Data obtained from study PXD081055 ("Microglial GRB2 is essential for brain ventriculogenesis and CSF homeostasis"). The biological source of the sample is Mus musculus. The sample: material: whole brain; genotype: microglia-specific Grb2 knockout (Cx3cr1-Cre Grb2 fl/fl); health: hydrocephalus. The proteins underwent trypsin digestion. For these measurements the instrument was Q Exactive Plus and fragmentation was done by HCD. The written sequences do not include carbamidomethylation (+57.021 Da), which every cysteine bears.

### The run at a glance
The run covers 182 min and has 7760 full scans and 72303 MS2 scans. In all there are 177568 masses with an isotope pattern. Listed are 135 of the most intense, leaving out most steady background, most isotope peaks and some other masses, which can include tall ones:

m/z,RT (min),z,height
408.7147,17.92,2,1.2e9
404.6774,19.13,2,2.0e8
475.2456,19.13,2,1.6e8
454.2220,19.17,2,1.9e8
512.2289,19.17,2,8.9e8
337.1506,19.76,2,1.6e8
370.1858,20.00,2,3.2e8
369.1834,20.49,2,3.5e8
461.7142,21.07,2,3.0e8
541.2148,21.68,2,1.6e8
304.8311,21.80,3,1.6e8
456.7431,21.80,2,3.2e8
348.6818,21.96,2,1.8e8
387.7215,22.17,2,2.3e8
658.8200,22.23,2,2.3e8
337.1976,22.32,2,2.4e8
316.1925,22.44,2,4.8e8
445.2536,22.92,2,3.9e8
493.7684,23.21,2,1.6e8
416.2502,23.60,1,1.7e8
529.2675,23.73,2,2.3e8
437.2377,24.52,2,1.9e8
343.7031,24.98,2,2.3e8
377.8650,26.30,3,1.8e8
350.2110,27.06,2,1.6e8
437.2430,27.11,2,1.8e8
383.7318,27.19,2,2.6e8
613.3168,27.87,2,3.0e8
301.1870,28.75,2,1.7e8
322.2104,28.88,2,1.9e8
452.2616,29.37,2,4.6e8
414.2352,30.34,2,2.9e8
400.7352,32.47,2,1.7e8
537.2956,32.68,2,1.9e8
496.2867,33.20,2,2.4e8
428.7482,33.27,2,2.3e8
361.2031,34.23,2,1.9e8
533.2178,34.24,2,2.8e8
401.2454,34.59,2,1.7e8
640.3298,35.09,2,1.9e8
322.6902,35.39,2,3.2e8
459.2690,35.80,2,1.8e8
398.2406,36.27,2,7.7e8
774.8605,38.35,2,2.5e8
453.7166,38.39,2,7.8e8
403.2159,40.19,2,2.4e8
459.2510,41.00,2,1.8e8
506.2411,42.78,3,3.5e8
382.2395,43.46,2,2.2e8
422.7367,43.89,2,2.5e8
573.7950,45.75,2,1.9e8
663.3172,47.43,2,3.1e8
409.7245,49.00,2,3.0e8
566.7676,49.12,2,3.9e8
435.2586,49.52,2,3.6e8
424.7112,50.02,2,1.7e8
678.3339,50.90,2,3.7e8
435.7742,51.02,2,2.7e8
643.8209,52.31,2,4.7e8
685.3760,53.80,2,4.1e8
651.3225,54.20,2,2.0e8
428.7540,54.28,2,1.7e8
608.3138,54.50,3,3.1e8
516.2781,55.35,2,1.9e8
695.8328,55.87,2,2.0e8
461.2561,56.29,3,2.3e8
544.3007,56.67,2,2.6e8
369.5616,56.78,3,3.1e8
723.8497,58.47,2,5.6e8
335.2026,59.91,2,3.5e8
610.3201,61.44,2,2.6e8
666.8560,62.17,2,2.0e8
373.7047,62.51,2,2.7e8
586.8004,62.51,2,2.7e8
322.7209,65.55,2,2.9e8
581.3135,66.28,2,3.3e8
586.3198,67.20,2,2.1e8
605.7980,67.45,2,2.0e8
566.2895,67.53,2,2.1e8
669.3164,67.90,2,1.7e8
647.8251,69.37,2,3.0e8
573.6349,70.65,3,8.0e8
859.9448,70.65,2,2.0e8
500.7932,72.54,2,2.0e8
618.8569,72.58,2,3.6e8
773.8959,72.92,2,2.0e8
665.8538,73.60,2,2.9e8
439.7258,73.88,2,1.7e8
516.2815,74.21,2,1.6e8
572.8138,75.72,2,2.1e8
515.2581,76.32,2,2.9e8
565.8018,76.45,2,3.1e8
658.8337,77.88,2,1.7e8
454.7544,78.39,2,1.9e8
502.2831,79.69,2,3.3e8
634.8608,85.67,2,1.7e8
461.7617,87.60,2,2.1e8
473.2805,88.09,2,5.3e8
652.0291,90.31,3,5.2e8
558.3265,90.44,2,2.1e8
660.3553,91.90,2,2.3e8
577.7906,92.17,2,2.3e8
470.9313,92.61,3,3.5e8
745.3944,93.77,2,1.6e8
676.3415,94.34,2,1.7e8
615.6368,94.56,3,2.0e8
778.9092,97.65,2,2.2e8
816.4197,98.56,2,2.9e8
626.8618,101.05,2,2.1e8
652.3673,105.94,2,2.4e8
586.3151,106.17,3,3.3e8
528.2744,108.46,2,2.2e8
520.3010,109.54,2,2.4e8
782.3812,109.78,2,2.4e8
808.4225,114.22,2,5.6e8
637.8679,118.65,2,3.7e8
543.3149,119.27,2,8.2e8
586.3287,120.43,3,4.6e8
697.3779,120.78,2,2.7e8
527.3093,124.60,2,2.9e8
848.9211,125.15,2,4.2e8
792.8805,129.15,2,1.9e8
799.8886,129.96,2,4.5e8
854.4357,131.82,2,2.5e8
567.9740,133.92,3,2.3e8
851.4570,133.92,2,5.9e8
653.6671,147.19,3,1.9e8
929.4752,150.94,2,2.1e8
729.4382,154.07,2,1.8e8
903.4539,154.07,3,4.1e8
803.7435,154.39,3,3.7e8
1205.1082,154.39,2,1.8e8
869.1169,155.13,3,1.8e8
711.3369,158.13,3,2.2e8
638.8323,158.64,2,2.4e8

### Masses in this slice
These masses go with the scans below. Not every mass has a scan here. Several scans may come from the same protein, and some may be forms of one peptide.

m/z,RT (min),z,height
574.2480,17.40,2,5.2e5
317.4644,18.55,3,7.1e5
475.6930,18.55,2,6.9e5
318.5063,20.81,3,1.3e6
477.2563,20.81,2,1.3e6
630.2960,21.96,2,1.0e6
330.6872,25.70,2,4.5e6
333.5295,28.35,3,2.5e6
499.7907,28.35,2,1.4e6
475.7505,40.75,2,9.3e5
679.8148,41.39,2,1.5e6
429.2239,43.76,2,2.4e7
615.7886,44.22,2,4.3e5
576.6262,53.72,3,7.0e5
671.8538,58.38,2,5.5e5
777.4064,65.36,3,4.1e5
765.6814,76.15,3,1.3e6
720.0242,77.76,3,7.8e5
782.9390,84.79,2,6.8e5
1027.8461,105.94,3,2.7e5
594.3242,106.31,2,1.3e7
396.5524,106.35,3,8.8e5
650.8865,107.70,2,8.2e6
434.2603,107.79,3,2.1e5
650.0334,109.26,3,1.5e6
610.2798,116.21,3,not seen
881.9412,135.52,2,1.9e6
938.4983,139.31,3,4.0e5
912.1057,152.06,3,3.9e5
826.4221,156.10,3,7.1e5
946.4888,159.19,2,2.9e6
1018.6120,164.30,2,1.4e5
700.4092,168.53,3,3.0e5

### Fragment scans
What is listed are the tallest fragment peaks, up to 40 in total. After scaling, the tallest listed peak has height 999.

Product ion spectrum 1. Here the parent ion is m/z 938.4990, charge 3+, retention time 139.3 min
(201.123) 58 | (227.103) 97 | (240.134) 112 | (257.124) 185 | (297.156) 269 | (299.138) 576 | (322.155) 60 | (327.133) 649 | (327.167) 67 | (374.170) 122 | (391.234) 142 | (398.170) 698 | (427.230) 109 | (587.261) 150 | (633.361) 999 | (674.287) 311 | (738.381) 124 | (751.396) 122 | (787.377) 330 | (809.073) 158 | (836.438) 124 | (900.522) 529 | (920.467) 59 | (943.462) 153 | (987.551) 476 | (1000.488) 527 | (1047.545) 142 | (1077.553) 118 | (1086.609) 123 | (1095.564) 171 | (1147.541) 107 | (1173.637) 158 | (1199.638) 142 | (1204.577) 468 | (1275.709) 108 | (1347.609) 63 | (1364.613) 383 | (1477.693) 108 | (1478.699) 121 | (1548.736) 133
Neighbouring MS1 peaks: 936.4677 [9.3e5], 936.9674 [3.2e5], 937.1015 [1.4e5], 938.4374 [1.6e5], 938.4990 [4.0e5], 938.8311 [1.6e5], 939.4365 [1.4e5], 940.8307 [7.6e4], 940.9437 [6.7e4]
Peptide candidates:
1. VSASPPPVTASTPAQFTSVSPAVPEFLK at M+1 | 90%
From: Myocardin-related transcription factor B (Mrtfb, P59759)
Peak assignments: {"633.361": "y5", "900.522": "y8", "987.551": "y9", "1086.609": "y10", "1173.637": "y11", "836.438": "b9", "1095.564": "b12", "240.134": "b3-18", "327.167": "b4-18", "1077.553": "b12-18", "297.156": "internal-PAQ", "374.170": "internal-PEF", "391.234": "internal-PPPV"}

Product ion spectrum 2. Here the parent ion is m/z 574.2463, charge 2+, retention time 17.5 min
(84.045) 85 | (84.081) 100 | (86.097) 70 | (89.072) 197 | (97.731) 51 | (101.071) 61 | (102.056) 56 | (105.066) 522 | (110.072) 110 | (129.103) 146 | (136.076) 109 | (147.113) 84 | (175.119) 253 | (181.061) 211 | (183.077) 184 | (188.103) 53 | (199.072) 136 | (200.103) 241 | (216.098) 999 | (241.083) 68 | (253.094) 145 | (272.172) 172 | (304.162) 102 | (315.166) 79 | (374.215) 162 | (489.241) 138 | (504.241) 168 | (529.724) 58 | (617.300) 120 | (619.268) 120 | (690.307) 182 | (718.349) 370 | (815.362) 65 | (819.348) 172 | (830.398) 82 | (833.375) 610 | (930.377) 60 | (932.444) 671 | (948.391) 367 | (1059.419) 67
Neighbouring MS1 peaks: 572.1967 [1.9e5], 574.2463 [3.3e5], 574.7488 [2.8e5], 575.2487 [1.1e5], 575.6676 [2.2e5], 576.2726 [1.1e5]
Peptide candidates:
1. AQEEADAEER | 99%
From: Neurosecretory protein VGF (Vgf, Q0VGU4)
Peak assignments: {"175.119": "y1", "304.162": "y2", "504.241": "y4", "619.268": "y5", "690.307": "y6", "819.348": "y7", "948.391": "y8", "200.103": "b2", "930.377": "y8-18", "1059.419": "y9-17", "529.724": "y9-18(2+)", "183.077": "b2-17", "84.045": "Imm-E-18", "101.071": "Imm-Q", "102.056": "Imm-E"}

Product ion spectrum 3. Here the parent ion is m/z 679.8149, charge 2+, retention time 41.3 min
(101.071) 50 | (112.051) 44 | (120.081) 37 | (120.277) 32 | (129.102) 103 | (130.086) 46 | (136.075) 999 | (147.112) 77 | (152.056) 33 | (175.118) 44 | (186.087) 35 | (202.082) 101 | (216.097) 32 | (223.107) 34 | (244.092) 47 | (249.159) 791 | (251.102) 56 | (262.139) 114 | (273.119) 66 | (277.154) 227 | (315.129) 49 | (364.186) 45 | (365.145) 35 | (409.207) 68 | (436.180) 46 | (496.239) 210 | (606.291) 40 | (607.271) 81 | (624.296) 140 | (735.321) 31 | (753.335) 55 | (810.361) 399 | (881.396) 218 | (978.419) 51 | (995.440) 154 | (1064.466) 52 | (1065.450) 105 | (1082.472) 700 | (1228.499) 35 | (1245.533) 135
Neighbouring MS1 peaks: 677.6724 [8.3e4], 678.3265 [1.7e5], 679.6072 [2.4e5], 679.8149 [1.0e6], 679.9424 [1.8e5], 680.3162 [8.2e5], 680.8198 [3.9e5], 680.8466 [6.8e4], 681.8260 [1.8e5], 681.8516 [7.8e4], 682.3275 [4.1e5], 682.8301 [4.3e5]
Peptide candidates:
1. IYSNAGEQSFDK | 99%
From: Metabotropic glutamate receptor 5 (Grm5, Q3UVX5)
Peak assignments: {"147.112": "y1", "262.139": "y2", "409.207": "y3", "496.239": "y4", "624.296": "y5", "753.335": "y6", "810.361": "y7", "881.396": "y8", "995.440": "y9", "1082.472": "y10", "1245.533": "y11", "277.154": "b2", "364.186": "b3", "606.291": "b6", "129.102": "y1-18", "130.086": "y1-17", "607.271": "y5-17", "978.419": "y9-17", "1064.466": "y10-18", "1065.450": "y10-17", "1228.499": "y11-17", "249.159": "a2", "186.087": "internal-NA", "202.082": "internal-SN", "216.097": "internal-QS", "223.107": "internal-YS-28", "251.102": "internal-YS", "273.119": "internal-SNA", "315.129": "internal-GEQ", "365.145": "internal-YSN", "436.180": "internal-YSNA", "101.071": "Imm-Q", "120.081": "Imm-F", "136.075": "Imm-Y"}

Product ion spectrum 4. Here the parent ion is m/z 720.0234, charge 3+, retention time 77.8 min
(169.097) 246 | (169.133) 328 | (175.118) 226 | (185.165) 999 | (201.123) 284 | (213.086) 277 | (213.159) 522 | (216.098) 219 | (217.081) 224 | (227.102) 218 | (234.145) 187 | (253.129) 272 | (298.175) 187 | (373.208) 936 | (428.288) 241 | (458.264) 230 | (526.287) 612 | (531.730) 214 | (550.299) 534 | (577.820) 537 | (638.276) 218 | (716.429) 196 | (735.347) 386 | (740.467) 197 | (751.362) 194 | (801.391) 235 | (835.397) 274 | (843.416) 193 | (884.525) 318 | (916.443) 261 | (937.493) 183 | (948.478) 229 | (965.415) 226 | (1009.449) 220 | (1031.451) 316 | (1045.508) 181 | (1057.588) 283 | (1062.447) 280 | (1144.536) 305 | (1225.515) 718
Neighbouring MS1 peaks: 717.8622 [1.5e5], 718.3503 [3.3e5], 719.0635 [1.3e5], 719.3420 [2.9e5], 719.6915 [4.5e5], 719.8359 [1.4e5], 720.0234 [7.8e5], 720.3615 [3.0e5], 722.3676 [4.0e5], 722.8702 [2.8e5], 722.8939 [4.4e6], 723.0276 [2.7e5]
Peptide candidates:
1. AAPLCKEEEEDPAQVLAASK at M+2 | 60%
From: Ubiquitin carboxyl-terminal hydrolase MINDY-2 (Mindy2, Q6PDI6), if the peptide is right
Peak assignments: {"234.145": "y2", "716.429": "y7", "884.525": "y9"}

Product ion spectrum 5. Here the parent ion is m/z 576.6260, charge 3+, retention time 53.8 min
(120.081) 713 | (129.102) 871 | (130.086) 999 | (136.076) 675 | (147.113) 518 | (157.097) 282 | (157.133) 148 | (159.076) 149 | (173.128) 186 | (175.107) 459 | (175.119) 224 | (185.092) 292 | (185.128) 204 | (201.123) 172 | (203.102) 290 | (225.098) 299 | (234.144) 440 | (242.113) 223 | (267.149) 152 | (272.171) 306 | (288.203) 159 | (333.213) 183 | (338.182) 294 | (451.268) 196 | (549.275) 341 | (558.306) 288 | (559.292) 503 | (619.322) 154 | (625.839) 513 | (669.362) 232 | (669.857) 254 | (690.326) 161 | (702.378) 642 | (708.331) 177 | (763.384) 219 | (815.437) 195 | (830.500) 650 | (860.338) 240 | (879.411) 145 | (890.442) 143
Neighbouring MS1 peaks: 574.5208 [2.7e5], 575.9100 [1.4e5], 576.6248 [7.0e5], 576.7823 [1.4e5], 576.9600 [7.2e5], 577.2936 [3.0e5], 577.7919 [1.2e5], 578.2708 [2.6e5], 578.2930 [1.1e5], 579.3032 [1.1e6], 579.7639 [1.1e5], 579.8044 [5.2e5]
Peptide candidates:
1. TTGMSPEGHPTSLVVSK | 90%
From: Protein FAM234B (Fam234b, Q8BYI8)
Peak assignments: {"147.113": "y1", "234.144": "y2", "333.213": "y3", "830.500": "y8", "625.839": "y12(2+)", "669.362": "y13(2+)", "763.384": "y15(2+)", "203.102": "b2", "129.102": "y1-18", "130.086": "y1-17", "185.092": "b2-18", "242.113": "b3-18", "175.107": "a2"}

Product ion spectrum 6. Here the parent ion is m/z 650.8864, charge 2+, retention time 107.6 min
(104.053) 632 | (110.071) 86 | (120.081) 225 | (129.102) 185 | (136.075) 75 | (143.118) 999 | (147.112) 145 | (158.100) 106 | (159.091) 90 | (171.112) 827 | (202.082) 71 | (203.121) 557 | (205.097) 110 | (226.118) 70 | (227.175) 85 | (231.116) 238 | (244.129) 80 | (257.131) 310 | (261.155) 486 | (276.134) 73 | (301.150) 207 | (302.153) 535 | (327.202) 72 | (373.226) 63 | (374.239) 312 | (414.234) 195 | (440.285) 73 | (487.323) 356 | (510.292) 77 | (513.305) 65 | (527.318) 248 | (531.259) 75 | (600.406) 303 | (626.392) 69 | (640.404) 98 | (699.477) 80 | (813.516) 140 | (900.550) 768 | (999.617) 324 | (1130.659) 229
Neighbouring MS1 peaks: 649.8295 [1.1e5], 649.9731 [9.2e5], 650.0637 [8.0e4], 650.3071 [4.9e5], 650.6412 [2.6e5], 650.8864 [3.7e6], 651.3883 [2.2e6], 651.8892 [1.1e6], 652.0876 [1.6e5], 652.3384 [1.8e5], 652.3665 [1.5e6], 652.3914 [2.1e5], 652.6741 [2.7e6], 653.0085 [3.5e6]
Peptide candidates:
1. AVMVSNVLLINK | 99%
From: Guanine deaminase (Gda, Q9R111)
Peak assignments: {"147.112": "y1", "261.155": "y2", "374.239": "y3", "487.323": "y4", "600.406": "y5", "699.477": "y6", "813.516": "y7", "900.550": "y8", "999.617": "y9", "1130.659": "y10", "171.112": "b2", "302.153": "b3", "129.102": "y1-18", "244.129": "y2-17", "143.118": "a2", "202.082": "internal-SN", "203.121": "internal-VM-28", "227.175": "internal-LL", "231.116": "internal-VM", "301.150": "internal-VSN", "327.202": "internal-NVL", "414.234": "internal-SNVL", "440.285": "internal-NVLL", "104.053": "Imm-M"}

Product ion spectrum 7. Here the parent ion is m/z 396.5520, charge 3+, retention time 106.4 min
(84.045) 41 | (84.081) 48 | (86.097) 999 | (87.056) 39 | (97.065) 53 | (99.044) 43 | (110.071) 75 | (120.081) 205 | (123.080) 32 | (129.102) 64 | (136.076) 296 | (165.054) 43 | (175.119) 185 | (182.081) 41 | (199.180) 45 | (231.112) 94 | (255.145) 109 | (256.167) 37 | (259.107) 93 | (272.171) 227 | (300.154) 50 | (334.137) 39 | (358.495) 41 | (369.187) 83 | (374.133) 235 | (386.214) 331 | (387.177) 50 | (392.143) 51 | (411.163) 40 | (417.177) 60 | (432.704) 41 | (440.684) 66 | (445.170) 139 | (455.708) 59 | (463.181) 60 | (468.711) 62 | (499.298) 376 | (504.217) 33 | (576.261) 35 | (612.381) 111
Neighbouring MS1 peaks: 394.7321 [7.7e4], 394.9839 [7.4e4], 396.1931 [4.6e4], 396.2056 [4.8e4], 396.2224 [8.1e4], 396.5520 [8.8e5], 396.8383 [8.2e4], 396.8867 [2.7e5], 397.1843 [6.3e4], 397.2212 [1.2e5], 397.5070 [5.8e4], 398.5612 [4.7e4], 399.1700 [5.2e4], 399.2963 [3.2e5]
Peptide candidates:
1. EFDALLINPR | 99%
From: Guanine deaminase (Gda, Q9R111)
Peak assignments: {"175.119": "y1", "272.171": "y2", "386.214": "y3", "499.298": "y4", "612.381": "y5", "392.143": "b3", "463.181": "b4", "576.261": "b5", "255.145": "y2-17", "369.187": "y3-17", "259.107": "b2-18", "374.133": "b3-18", "445.170": "b4-18", "300.154": "internal-DAL", "334.137": "internal-FDA", "84.045": "Imm-E-18", "86.097": "Imm-L/I", "87.056": "Imm-N", "120.081": "Imm-F"}

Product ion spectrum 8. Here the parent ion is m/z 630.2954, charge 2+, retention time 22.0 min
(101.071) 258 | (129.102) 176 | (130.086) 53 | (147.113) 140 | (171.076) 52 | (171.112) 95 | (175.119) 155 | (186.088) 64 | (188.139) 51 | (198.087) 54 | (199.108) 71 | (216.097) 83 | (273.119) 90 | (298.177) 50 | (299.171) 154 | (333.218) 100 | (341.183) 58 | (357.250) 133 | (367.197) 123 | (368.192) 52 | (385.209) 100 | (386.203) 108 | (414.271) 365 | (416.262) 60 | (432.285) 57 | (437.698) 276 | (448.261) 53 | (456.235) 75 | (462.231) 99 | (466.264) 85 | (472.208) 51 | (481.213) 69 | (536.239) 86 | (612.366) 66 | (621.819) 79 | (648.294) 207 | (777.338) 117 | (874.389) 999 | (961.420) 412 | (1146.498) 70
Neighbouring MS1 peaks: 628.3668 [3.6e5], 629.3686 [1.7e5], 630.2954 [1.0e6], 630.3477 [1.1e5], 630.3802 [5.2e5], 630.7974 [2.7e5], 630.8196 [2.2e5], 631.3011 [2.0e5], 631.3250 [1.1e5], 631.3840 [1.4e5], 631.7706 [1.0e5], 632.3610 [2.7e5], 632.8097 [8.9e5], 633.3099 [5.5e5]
Peptide candidates:
1. LGQSPEGEEASR | 99%
From: Calcium/calmodulin-dependent protein kinase type 1B (Pnck, Q9QYK9)
Peak assignments: {"175.119": "y1", "462.231": "y4", "648.294": "y6", "777.338": "y7", "874.389": "y8", "437.698": "y8(2+)", "961.420": "y9", "481.213": "y9(2+)", "1146.498": "y11", "171.112": "b2", "299.171": "b3", "386.203": "b4", "472.208": "y9-18(2+)", "536.239": "y10-18(2+)", "368.192": "b4-18", "186.088": "internal-GQ", "198.087": "internal-QS-18", "216.097": "internal-QS", "273.119": "internal-GQS", "101.071": "Imm-Q"}

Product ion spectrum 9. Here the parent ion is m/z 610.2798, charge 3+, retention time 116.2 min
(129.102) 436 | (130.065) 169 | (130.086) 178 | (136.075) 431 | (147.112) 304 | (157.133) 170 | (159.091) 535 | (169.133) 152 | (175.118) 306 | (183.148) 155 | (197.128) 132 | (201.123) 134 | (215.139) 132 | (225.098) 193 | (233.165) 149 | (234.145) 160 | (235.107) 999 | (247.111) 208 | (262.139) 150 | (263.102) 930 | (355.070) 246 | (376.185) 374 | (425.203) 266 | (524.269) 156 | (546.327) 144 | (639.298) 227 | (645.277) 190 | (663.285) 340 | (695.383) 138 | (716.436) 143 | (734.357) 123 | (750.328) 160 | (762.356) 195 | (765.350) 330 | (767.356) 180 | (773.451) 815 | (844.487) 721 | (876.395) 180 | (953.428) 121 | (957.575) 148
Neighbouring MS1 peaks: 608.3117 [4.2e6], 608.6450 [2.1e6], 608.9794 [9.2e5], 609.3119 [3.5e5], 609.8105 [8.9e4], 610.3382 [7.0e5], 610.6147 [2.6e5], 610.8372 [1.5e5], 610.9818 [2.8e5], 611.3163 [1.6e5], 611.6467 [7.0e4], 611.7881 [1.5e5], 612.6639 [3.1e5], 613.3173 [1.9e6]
Peptide candidates:
1. HSFFSGVNWQDVYDK | 99%
From: RAC-gamma serine/threonine-protein kinase (Akt3, Q9WUA6)
Peak assignments: {"147.112": "y1", "262.139": "y2", "425.203": "y3", "524.269": "y4", "639.298": "y5", "767.356": "y6", "953.428": "y7", "225.098": "b2", "663.285": "b6", "762.356": "b7", "876.395": "b8", "129.102": "y1-18", "130.086": "y1-17", "750.328": "y6-17", "645.277": "b6-18", "734.357": "a7", "136.075": "Imm-Y", "159.091": "Imm-W"}

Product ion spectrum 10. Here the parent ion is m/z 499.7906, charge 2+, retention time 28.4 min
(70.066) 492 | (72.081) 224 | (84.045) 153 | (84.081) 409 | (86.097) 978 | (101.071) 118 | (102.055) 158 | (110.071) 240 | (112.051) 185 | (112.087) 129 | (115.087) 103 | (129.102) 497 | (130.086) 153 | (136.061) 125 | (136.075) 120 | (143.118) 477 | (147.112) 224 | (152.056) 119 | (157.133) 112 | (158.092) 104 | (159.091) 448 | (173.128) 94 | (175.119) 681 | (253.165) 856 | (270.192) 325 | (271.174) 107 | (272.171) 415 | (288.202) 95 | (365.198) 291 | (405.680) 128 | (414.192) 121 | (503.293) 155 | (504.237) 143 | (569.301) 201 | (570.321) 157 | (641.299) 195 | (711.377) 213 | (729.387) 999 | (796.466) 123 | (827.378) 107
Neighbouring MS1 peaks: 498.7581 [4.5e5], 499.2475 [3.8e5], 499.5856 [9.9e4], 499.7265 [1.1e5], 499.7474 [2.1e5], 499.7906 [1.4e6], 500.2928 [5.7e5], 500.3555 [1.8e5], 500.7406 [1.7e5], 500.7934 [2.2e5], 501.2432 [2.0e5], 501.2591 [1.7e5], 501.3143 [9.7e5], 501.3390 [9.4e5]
Peptide candidates:
1. LRPETNLR | 99%
From: Metabotropic glutamate receptor 5 (Grm5, Q3UVX5)
Peak assignments: {"175.119": "y1", "288.202": "y2", "503.293": "y4", "729.387": "y6", "365.198": "y6(2+)", "270.192": "b2", "711.377": "b6", "158.092": "y1-17", "271.174": "y2-17", "253.165": "b2-17", "70.066": "Imm-P", "84.045": "Imm-E-18", "86.097": "Imm-L/I", "102.055": "Imm-E", "112.087": "Imm-R-17"}

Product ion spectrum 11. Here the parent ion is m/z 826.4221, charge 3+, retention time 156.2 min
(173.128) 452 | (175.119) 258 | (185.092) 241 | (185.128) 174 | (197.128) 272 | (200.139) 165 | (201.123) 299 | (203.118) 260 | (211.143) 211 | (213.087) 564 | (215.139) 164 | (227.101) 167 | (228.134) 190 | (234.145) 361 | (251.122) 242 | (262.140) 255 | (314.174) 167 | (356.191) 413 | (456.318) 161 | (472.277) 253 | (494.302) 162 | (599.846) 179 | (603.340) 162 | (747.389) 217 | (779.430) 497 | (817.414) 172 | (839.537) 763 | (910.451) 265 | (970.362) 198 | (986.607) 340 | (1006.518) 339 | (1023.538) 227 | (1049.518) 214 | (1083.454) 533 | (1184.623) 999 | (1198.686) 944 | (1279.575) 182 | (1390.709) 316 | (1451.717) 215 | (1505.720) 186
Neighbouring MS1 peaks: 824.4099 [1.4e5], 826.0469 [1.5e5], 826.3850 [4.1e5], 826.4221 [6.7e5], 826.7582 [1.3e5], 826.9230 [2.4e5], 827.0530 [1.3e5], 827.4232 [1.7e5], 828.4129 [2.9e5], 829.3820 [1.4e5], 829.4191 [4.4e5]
Peptide candidates:
1. IPPSGGEGDGSEPVPDFPVLLLER | 90%
From: Phosphatidylinositol 3-kinase regulatory subunit beta (Pik3r2, O08908)
Peak assignments: {"175.119": "y1", "839.537": "y7", "986.607": "y8", "1198.686": "y10", "599.846": "y10(2+)", "211.143": "b2", "1083.454": "b12", "1279.575": "b14"}

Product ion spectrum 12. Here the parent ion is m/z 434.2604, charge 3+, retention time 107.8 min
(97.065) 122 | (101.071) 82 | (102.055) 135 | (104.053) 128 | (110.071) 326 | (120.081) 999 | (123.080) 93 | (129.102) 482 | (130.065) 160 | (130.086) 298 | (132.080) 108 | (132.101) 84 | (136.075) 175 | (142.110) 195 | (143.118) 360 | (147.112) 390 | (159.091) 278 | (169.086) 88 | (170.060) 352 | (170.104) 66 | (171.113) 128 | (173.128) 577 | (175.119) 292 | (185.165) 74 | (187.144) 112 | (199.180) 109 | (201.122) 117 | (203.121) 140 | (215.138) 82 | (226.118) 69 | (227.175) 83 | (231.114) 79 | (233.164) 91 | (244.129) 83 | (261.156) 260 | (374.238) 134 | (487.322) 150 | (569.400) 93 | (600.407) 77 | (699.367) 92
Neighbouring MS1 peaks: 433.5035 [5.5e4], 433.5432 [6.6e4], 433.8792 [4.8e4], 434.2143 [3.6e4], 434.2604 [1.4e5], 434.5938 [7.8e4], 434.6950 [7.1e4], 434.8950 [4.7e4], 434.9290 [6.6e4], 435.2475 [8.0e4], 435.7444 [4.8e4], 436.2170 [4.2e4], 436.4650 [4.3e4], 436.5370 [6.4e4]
The same neutral mass as scan 6, at another charge and at about the same time. Shared peaks include that scan's b2, y1, y2, y3, y4 and y5.
Peptide candidates:
1. AVMVSNVLLINK | 99%
From: Guanine deaminase (Gda, Q9R111)
Peak assignments: {"147.112": "y1", "261.156": "y2", "374.238": "y3", "487.322": "y4", "600.407": "y5", "171.113": "b2", "129.102": "y1-18", "130.086": "y1-17", "244.129": "y2-17", "143.118": "a2", "104.053": "Imm-M"}

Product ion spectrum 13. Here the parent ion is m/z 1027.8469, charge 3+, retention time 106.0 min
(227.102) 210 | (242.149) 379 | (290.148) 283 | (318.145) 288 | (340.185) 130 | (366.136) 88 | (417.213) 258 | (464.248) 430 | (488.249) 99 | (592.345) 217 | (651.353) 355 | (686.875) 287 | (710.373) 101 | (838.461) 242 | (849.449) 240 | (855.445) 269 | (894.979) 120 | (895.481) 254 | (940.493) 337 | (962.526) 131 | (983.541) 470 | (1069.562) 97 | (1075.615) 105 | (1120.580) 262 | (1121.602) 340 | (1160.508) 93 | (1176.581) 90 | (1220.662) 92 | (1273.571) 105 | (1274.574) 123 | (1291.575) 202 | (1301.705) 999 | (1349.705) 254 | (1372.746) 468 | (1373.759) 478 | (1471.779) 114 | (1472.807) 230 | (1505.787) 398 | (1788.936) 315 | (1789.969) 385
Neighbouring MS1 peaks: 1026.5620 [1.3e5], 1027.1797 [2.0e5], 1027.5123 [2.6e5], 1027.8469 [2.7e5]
Peptide candidates:
1. IQAGNM(ox)LGTACGTPGYVAPELLEQKPYGK at M+2 | 90%
From: Calcium/calmodulin-dependent protein kinase type 1B (Pnck, Q9QYK9)
Peak assignments: {"464.248": "y4", "592.345": "y5", "849.449": "y7", "962.526": "y8", "1075.615": "y9", "1301.705": "y11", "651.353": "y11(2+)", "1372.746": "y12", "686.875": "y12(2+)", "1788.936": "y16", "894.979": "y16(2+)", "242.149": "b2", "1291.575": "b13", "1273.571": "b13-18", "227.102": "internal-PE", "318.145": "internal-M(ox)LG", "340.185": "internal-PEL", "417.213": "internal-PGYV", "488.249": "internal-PGYVA", "710.373": "internal-PELLEQ", "895.481": "y16(2+)+i", "1274.574": "b13-18+i", "1373.759": "y12+i"}

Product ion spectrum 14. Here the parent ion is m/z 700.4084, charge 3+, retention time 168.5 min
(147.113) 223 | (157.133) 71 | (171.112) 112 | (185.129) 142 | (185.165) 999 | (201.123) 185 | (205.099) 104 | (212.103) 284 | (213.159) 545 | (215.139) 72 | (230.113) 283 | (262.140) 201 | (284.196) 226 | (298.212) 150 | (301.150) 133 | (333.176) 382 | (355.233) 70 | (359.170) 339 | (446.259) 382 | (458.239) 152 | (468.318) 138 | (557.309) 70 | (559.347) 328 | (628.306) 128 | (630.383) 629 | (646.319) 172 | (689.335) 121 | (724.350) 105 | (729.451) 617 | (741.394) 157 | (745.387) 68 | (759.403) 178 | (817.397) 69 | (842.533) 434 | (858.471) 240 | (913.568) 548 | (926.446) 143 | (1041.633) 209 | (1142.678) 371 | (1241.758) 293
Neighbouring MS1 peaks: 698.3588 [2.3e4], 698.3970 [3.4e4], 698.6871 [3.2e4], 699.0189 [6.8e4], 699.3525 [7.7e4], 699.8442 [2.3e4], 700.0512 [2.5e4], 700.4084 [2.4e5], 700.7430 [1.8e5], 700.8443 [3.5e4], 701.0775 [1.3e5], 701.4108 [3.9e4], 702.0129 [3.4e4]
Peptide candidates:
1. LVTSPNFVVTQALVALLADK | 99%
From: HECT-type E3 ubiquitin transferase (Herc1, E9PZP8)
Peak assignments: {"147.113": "y1", "262.140": "y2", "333.176": "y3", "446.259": "y4", "559.347": "y5", "630.383": "y6", "729.451": "y7", "842.533": "y8", "913.568": "y9", "1041.633": "y10", "1142.678": "y11", "213.159": "b2", "759.403": "b7", "858.471": "b8", "741.394": "b7-18", "185.165": "a2", "157.133": "internal-AL-28", "171.112": "internal-VA", "185.129": "internal-AL", "201.123": "internal-VT", "212.103": "internal-PN", "230.113": "internal-TQ", "284.196": "internal-ALV", "298.212": "internal-ALL", "301.150": "internal-TQA", "355.233": "internal-ALVA", "359.170": "internal-PNF", "458.239": "internal-PNFV", "557.309": "internal-PNFVV"}

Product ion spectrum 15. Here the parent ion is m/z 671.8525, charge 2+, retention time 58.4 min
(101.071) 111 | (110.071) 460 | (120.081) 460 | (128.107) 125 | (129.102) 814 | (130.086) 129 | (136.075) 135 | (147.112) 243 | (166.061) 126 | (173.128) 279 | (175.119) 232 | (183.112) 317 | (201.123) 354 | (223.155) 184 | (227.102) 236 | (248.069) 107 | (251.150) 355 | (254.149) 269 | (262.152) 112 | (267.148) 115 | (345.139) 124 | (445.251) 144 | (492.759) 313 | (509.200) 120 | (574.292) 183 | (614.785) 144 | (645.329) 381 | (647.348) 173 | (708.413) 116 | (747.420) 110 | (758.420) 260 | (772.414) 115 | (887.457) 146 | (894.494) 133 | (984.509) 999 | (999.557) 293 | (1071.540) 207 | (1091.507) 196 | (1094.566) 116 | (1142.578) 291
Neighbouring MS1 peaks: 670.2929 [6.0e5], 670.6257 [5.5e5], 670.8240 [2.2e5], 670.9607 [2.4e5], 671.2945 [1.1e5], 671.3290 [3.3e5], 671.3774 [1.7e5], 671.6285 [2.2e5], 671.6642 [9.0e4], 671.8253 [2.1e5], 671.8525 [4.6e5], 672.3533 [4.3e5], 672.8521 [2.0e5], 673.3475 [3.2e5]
Peptide candidates:
1. VTASPELAEAAAGR | 99%
From: Ubiquitin carboxyl-terminal hydrolase MINDY-2 (Mindy2, Q6PDI6)
Peak assignments: {"175.119": "y1", "445.251": "y5", "574.292": "y6", "645.329": "y7", "758.420": "y8", "887.457": "y9", "984.509": "y10", "492.759": "y10(2+)", "1071.540": "y11", "1142.578": "y12", "201.123": "b2", "183.112": "b2-18", "254.149": "b3-18", "173.128": "a2", "227.102": "internal-PE"}

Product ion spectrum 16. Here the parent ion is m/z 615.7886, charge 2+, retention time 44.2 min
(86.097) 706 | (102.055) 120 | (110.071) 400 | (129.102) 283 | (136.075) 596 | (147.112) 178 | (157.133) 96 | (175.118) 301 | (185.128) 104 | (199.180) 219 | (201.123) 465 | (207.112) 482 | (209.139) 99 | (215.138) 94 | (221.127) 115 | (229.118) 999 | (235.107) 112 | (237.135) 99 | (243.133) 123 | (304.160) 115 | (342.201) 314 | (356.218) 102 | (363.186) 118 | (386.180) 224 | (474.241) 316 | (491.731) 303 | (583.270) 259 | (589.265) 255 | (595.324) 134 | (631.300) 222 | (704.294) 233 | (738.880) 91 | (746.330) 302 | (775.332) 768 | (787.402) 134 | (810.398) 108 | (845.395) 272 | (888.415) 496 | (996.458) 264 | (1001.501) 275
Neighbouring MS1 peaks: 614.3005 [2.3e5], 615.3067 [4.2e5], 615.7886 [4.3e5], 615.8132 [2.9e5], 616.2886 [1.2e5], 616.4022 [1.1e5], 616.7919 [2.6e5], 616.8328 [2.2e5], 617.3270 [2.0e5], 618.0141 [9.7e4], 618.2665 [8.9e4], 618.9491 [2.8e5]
Peptide candidates:
1. TFHVDTPEER | 99%
From: RAC-gamma serine/threonine-protein kinase (Akt3, Q9WUA6)
Peak assignments: {"175.118": "y1", "304.160": "y2", "631.300": "y5", "746.330": "y6", "845.395": "y7", "491.731": "y8(2+)", "386.180": "b3", "221.127": "a2", "102.055": "Imm-E", "110.071": "Imm-H"}

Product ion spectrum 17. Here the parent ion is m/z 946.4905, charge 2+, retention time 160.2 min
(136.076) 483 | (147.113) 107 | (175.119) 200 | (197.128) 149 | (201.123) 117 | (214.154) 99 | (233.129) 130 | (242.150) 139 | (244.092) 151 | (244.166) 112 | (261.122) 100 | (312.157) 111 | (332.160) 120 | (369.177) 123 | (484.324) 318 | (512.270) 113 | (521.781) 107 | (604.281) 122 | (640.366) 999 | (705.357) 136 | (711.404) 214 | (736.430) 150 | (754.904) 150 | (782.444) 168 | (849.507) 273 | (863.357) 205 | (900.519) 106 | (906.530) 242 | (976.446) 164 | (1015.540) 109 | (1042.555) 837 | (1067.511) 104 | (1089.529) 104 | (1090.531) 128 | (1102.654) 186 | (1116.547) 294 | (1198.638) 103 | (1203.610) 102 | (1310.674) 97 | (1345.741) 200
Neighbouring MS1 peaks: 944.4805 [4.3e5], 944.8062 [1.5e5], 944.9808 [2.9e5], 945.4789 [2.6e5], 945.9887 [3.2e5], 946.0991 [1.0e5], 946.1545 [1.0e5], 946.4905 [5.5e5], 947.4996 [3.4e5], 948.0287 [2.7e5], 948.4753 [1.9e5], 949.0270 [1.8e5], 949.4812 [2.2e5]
Peptide candidates:
1. LGLAGEFLLLGSDGWADR at M+2 | 85%
From: Metabotropic glutamate receptor 5 (Grm5, Q3UVX5)
Peak assignments: {"175.119": "y1", "604.281": "y5", "863.357": "y8", "976.446": "y9", "1089.529": "y10", "1090.531": "y10+i"}

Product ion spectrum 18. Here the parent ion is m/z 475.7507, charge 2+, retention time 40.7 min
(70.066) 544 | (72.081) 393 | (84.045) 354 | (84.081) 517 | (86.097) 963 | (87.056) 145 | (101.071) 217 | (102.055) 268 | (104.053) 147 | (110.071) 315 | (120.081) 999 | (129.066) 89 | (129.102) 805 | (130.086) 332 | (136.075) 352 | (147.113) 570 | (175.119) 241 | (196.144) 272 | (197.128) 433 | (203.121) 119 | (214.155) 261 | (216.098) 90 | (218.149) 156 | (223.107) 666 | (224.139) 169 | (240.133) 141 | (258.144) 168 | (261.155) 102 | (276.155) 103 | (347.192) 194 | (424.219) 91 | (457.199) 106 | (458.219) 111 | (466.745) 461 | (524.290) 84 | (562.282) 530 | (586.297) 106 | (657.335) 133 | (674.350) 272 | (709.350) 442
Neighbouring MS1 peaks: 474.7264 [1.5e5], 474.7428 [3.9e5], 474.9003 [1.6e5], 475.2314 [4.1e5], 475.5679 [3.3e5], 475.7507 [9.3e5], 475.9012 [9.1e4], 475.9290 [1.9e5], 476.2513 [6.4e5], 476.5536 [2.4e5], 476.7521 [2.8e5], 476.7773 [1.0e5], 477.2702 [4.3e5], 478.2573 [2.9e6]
Peptide candidates:
1. QLFSQAEK | 99%
From: Leucine zipper transcription factor-like protein 1 (Lztfl1, Q9JHQ5)
Peak assignments: {"147.113": "y1", "276.155": "y2", "347.192": "y3", "562.282": "y5", "709.350": "y6", "129.102": "y1-18", "130.086": "y1-17", "258.144": "y2-18", "458.219": "y4-17", "224.139": "b2-18", "586.297": "b5-18", "657.335": "b6-18", "101.071": "a1", "214.155": "a2", "466.745": "parent-18(2+)", "216.098": "internal-SQ", "84.045": "Imm-E-18", "84.081": "Imm-K-17", "86.097": "Imm-L/I", "102.055": "Imm-E", "120.081": "Imm-F"}

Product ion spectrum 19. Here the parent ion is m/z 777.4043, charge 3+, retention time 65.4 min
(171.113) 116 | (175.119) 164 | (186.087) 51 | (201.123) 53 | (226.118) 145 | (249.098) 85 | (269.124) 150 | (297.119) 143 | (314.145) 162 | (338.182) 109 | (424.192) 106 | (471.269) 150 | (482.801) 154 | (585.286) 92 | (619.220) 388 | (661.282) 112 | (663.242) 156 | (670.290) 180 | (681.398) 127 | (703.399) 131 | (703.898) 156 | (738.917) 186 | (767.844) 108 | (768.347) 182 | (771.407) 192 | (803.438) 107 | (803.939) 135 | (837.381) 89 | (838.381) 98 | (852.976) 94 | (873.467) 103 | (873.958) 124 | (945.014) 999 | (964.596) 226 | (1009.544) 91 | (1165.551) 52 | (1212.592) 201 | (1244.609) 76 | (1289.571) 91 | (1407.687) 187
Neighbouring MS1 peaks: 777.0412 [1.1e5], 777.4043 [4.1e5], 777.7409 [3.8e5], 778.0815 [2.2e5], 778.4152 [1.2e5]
Peptide candidates:
1. TPSAVEPLKPQEEDQPIPAQR | 90%
From: Serine/threonine-protein kinase Nek4 (Nek4, Q9Z1J2)
Peak assignments: {"175.119": "y1", "471.269": "y4", "681.398": "y6", "1407.687": "y12", "873.467": "y15(2+)", "585.286": "b6", "1165.551": "y10-17", "171.113": "a2", "771.407": "parent-18(3+)"}

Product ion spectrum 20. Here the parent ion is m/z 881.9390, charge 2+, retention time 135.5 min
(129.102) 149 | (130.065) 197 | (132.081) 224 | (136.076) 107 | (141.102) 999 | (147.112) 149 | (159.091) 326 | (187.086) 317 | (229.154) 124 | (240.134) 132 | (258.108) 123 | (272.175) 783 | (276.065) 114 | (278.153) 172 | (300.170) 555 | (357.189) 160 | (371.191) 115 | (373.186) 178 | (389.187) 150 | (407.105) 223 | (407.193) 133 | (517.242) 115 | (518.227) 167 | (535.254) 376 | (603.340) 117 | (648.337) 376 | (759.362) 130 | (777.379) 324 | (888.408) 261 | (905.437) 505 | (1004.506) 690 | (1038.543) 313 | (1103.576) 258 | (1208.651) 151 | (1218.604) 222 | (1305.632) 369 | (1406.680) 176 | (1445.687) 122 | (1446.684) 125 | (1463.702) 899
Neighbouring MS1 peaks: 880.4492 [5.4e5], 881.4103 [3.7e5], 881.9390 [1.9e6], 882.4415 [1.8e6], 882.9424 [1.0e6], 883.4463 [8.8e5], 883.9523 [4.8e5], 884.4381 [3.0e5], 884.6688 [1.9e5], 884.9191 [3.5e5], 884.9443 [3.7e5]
Peptide candidates:
1. LWGTSDVVQEIQEMK | 99%
From: Solute carrier family 2, facilitated glucose transporter member 3 (Slc2a3, P32037)
Peak assignments: {"147.112": "y1", "278.153": "y2", "407.193": "y3", "535.254": "y4", "648.337": "y5", "777.379": "y6", "905.437": "y7", "1004.506": "y8", "1103.576": "y9", "1218.604": "y10", "1305.632": "y11", "1406.680": "y12", "1463.702": "y13", "300.170": "b2", "357.189": "b3", "759.362": "b7", "129.102": "y1-18", "389.187": "y3-18", "517.242": "y4-18", "518.227": "y4-17", "888.408": "y7-17", "1445.687": "y13-18", "1446.684": "y13-17", "272.175": "a2", "258.108": "internal-QE", "371.191": "internal-QEI", "159.091": "Imm-W"}

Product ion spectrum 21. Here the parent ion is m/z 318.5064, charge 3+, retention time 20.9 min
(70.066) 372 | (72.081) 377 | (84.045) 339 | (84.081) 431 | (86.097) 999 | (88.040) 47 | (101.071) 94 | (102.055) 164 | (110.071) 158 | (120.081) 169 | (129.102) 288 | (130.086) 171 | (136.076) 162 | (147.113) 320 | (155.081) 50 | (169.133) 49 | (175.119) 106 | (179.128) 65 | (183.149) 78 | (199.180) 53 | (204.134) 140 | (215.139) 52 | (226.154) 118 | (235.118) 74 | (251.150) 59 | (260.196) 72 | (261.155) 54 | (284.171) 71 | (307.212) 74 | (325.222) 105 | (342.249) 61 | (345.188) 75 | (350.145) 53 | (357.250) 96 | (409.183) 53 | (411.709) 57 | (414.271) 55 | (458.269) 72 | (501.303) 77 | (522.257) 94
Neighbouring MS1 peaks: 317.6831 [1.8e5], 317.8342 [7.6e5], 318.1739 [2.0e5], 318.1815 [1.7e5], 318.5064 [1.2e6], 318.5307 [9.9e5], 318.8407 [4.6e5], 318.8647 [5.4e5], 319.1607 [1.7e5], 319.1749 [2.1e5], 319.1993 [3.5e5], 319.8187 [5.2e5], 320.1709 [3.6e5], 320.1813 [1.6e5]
Peptide candidates:
1. LENEALHK | 85%
From: Shootin-1 (Shtn1, Q8K2Q9)
Peak assignments: {"147.113": "y1", "284.171": "y2", "129.102": "y1-18", "130.086": "y1-17", "411.709": "y7-18(2+)", "215.139": "a2", "84.045": "Imm-E-18", "84.081": "Imm-K-17", "86.097": "Imm-L/I", "102.055": "Imm-E", "110.071": "Imm-H"}
Likely also present: KPVQSGPLK/3 at m/z 318.53, with b2 226.154, y2 260.196, b3 325.222, y3 357.250, y4 414.271, y5 501.303

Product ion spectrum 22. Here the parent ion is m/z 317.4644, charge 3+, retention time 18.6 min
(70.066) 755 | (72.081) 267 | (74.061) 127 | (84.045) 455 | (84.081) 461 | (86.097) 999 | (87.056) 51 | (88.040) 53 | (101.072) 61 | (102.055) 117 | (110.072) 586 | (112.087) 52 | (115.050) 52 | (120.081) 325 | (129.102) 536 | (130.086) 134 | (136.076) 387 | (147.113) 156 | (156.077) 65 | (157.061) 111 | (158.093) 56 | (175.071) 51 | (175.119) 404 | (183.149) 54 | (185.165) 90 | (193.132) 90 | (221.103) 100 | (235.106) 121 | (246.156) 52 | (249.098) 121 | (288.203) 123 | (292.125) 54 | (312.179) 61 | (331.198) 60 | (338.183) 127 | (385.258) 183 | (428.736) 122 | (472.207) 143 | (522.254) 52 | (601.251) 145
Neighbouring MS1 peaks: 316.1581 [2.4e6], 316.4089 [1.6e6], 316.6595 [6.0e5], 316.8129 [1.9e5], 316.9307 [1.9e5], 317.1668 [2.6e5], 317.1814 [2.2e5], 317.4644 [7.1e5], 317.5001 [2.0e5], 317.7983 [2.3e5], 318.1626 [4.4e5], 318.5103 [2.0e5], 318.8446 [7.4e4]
Peptide candidates:
1. SDFECHR | 99%
From: Protein disulfide isomerase Creld1 (Creld1, Q91XD7)
Peak assignments: {"175.119": "y1", "312.179": "y2", "472.207": "y3", "601.251": "y4", "158.093": "y1-17", "292.125": "y4-18(2+)", "175.071": "a2", "84.045": "Imm-E-18", "88.040": "Imm-D", "102.055": "Imm-E", "110.072": "Imm-H", "112.087": "Imm-R-17", "120.081": "Imm-F"}

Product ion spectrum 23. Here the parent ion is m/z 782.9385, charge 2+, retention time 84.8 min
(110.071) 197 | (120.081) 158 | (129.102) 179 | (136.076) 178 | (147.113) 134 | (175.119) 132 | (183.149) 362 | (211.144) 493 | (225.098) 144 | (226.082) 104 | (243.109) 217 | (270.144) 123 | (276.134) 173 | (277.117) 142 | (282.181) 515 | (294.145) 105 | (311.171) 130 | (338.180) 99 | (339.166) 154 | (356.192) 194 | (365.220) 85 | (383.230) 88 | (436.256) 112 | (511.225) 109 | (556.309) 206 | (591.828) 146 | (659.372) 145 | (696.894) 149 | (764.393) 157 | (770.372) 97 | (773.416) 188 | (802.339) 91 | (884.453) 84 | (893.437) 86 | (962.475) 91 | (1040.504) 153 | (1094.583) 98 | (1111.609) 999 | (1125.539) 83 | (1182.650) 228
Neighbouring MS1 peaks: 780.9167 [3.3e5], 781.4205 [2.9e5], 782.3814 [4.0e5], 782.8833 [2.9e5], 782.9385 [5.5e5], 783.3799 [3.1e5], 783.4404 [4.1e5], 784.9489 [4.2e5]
Peptide candidates:
1. TAPLAPLQNGPSLASK | 90%
From: Myocardin-related transcription factor B (Mrtfb, P59759)
Peak assignments: {"147.113": "y1", "659.372": "y7", "773.416": "y8", "1111.609": "y11", "556.309": "y11(2+)", "1182.650": "y12", "591.828": "y12(2+)", "696.894": "y14(2+)", "270.144": "b3", "383.230": "b4", "129.102": "y1-18", "884.453": "y9-17", "1094.583": "y11-17", "365.220": "b4-18", "436.256": "b5-18", "282.181": "internal-APL", "356.192": "internal-LQN"}

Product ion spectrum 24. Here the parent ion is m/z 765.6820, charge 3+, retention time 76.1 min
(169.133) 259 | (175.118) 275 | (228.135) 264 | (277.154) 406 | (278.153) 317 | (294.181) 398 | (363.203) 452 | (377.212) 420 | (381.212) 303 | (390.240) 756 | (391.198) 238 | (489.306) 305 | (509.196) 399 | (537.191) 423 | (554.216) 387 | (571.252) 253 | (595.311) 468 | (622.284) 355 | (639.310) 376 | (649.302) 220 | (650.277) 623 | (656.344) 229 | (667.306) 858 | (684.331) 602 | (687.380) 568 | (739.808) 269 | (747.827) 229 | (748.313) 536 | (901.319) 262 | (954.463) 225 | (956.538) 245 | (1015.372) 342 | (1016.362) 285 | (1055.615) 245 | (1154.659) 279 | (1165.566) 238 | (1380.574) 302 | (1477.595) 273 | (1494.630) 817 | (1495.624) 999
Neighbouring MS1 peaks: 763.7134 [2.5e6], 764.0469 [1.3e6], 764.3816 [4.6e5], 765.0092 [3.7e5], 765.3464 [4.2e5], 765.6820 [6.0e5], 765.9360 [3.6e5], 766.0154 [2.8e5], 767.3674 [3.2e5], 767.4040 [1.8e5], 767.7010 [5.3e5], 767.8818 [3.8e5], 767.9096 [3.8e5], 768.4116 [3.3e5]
Peptide candidates:
1. LNDNGGLPPVSVDTEESHDSNP at M+2 | 60%
From: Neuronal-specific septin-3 (Septin3, Q9Z1S5), if the peptide is right
Peak assignments: {"228.135": "b2", "571.252": "b6", "684.331": "b7", "1494.630": "y14-18", "1495.624": "y14-17", "747.827": "y14-18(2+)", "748.313": "y14-17(2+)", "554.216": "b6-17", "667.306": "b7-17", "294.181": "internal-PPV", "381.212": "internal-PPVS", "595.311": "internal-PPVSVD"}

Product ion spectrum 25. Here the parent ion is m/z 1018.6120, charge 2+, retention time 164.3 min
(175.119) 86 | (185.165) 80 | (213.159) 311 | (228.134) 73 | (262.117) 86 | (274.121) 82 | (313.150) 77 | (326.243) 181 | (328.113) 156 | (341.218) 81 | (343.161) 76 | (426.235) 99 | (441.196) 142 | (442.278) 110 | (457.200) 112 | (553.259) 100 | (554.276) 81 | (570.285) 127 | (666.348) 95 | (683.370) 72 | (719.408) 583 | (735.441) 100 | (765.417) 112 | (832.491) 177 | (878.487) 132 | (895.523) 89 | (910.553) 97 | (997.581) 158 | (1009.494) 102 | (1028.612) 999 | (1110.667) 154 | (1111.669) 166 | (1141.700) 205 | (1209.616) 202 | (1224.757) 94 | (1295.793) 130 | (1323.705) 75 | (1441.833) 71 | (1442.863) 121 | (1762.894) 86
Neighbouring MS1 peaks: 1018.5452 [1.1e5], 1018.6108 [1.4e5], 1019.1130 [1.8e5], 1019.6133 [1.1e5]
Peptide candidates:
1. VLILNDNLIPVLPTNLFK | 90%
From: SLIT and NTRK-like protein 3 (Slitrk3, Q810B9)
Peak assignments: {"719.408": "y6", "832.491": "y7", "1028.612": "y9", "1141.700": "y10", "213.159": "b2", "326.243": "b3", "895.523": "b8", "765.417": "b7-17", "185.165": "a2", "228.134": "internal-LN", "313.150": "internal-PTN", "341.218": "internal-ILN", "343.161": "internal-LND", "426.235": "internal-LPTN", "457.200": "internal-LNDN"}

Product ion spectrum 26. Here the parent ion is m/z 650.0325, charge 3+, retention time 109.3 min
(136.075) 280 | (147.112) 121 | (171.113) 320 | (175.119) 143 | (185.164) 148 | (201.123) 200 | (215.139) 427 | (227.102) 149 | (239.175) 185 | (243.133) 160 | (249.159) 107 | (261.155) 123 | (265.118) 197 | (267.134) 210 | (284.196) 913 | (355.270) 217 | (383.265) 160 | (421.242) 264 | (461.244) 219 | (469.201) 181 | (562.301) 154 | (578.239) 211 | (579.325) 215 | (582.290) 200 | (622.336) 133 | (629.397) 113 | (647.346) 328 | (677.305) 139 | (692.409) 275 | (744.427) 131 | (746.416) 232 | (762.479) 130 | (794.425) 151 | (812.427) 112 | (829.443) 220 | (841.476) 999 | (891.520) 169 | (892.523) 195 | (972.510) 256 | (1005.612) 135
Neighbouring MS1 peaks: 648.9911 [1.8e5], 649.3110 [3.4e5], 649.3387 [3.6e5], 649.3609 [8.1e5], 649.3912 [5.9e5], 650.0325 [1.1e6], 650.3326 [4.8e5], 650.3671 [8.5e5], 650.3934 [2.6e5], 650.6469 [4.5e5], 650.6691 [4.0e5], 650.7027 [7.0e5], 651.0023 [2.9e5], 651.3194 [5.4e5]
Peptide candidates:
1. QSHLLLQSSLPDQQLLK | 90%
From: Shootin-1 (Shtn1, Q8K2Q9)
Peak assignments: {"147.112": "y1", "629.397": "y5", "744.427": "y6", "841.476": "y7", "421.242": "y7(2+)", "579.325": "b5", "692.409": "b6", "355.270": "y3-18", "562.301": "b5-17", "469.201": "internal-PDQQ", "582.290": "internal-PDQQL"}

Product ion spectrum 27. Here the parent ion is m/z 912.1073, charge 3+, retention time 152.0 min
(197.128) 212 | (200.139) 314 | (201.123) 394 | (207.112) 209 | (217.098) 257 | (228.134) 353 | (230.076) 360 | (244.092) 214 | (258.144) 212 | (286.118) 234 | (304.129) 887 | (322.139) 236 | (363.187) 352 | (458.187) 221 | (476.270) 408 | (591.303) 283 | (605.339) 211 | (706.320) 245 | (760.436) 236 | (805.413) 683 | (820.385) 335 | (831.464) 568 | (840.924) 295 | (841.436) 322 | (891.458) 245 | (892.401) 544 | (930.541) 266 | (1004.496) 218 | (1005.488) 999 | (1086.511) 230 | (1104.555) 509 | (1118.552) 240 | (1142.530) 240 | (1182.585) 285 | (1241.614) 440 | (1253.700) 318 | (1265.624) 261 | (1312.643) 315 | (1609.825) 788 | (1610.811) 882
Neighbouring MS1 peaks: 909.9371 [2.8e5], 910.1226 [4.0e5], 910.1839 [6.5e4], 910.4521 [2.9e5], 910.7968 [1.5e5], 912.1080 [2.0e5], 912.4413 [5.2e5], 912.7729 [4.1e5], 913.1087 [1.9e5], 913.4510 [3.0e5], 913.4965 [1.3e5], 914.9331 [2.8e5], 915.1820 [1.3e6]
Peptide candidates:
1. FSSLQDM(ox)QTAPSLAHVLWDDLSEK | 99%
From: Serine/threonine-protein kinase 32C (Stk32c, Q8QZV4)
Peak assignments: {"363.187": "y3", "476.270": "y4", "591.303": "y5", "706.320": "y6", "892.401": "y7", "1005.488": "y8", "1104.555": "y9", "1241.614": "y10", "1312.643": "y11", "1609.825": "y14", "805.413": "y14(2+)", "840.924": "y15(2+)", "891.458": "y16(2+)", "1086.511": "y19(2+)", "322.139": "b3", "258.144": "y2-18", "217.098": "b2-18", "304.129": "b3-18", "207.112": "a2", "201.123": "internal-SL", "244.092": "internal-QD", "605.339": "internal-PSLAHV"}

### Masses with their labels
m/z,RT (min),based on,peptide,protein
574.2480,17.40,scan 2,AQEEADAEER,Vgf
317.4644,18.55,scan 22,SDFECHR,Creld1
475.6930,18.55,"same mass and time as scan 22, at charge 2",SDFECHR,Creld1
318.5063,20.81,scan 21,LENEALHK,Shtn1
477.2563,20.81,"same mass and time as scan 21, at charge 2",LENEALHK,Shtn1
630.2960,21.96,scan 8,LGQSPEGEEASR,Pnck
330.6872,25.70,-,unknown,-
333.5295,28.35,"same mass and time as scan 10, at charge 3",LRPETNLR,Grm5
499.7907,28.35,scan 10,LRPETNLR,Grm5
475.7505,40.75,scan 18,QLFSQAEK,Lztfl1
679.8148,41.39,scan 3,IYSNAGEQSFDK,Grm5
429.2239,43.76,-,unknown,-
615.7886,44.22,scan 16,TFHVDTPEER,Akt3
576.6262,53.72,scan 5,TTGMSPEGHPTSLVVSK,Fam234b
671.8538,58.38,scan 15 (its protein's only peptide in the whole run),VTASPELAEAAAGR,Mindy2 (rests on one peptide)
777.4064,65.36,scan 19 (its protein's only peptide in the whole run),TPSAVEPLKPQEEDQPIPAQR,Nek4 (rests on one peptide)
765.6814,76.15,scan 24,LNDNGGLPPVSVDTEESHDSNP at M+2 (uncertain),"Septin3, if the peptide is right"
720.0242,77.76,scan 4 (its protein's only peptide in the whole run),AAPLCKEEEEDPAQVLAASK at M+2 (uncertain),"Mindy2, if the peptide is right (rests on one peptide)"
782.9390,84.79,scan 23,TAPLAPLQNGPSLASK,Mrtfb
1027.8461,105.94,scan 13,IQAGNM(ox)LGTACGTPGYVAPELLEQKPYGK at M+2,Pnck
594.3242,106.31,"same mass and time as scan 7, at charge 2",EFDALLINPR,Gda
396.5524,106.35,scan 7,EFDALLINPR,Gda
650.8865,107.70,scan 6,AVMVSNVLLINK,Gda
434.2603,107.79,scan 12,AVMVSNVLLINK,Gda
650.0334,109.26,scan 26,QSHLLLQSSLPDQQLLK,Shtn1
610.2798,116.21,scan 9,HSFFSGVNWQDVYDK,Akt3
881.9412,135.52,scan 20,LWGTSDVVQEIQEMK,Slc2a3
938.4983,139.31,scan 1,VSASPPPVTASTPAQFTSVSPAVPEFLK at M+1,Mrtfb
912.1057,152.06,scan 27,FSSLQDM(ox)QTAPSLAHVLWDDLSEK,Stk32c
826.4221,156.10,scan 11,IPPSGGEGDGSEPVPDFPVLLLER,Pik3r2
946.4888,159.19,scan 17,LGLAGEFLLLGSDGWADR at M+2,Grm5
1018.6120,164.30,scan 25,VLILNDNLIPVLPTNLFK,Slitrk3
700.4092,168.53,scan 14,LVTSPNFVVTQALVALLADK,Herc1

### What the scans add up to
- Scans 1 and 23: 2 peptides of Myocardin-related transcription factor B (Mrtfb, P59759). These scans cover residues 206-233 and 821-836 of its 1080 residues.
- Scans 3, 10 and 17: 3 peptides of Metabotropic glutamate receptor 5 (Grm5, Q3UVX5). These scans cover residues 247-258, 292-309 and 343-350 of its 1203 residues.
- Scans 6, 7 and 12: 2 peptides of Guanine deaminase (Gda, Q9R111). These scans cover residues 346-357 and 394-403 of its 454 residues.
- Scans 8 and 13: 2 peptides of Calcium/calmodulin-dependent protein kinase type 1B (Pnck, Q9QYK9). These scans cover residues 163-191 and 313-324 of its 343 residues.
- Scans 9 and 16: 2 peptides of RAC-gamma serine/threonine-protein kinase (Akt3, Q9WUA6). These scans cover residues 86-95 and 402-416 of its 479 residues.
- Scans 21 and 26: 2 peptides of Shootin-1 (Shtn1, Q8K2Q9). These scans cover residues 248-264 and 294-301 of its 631 residues.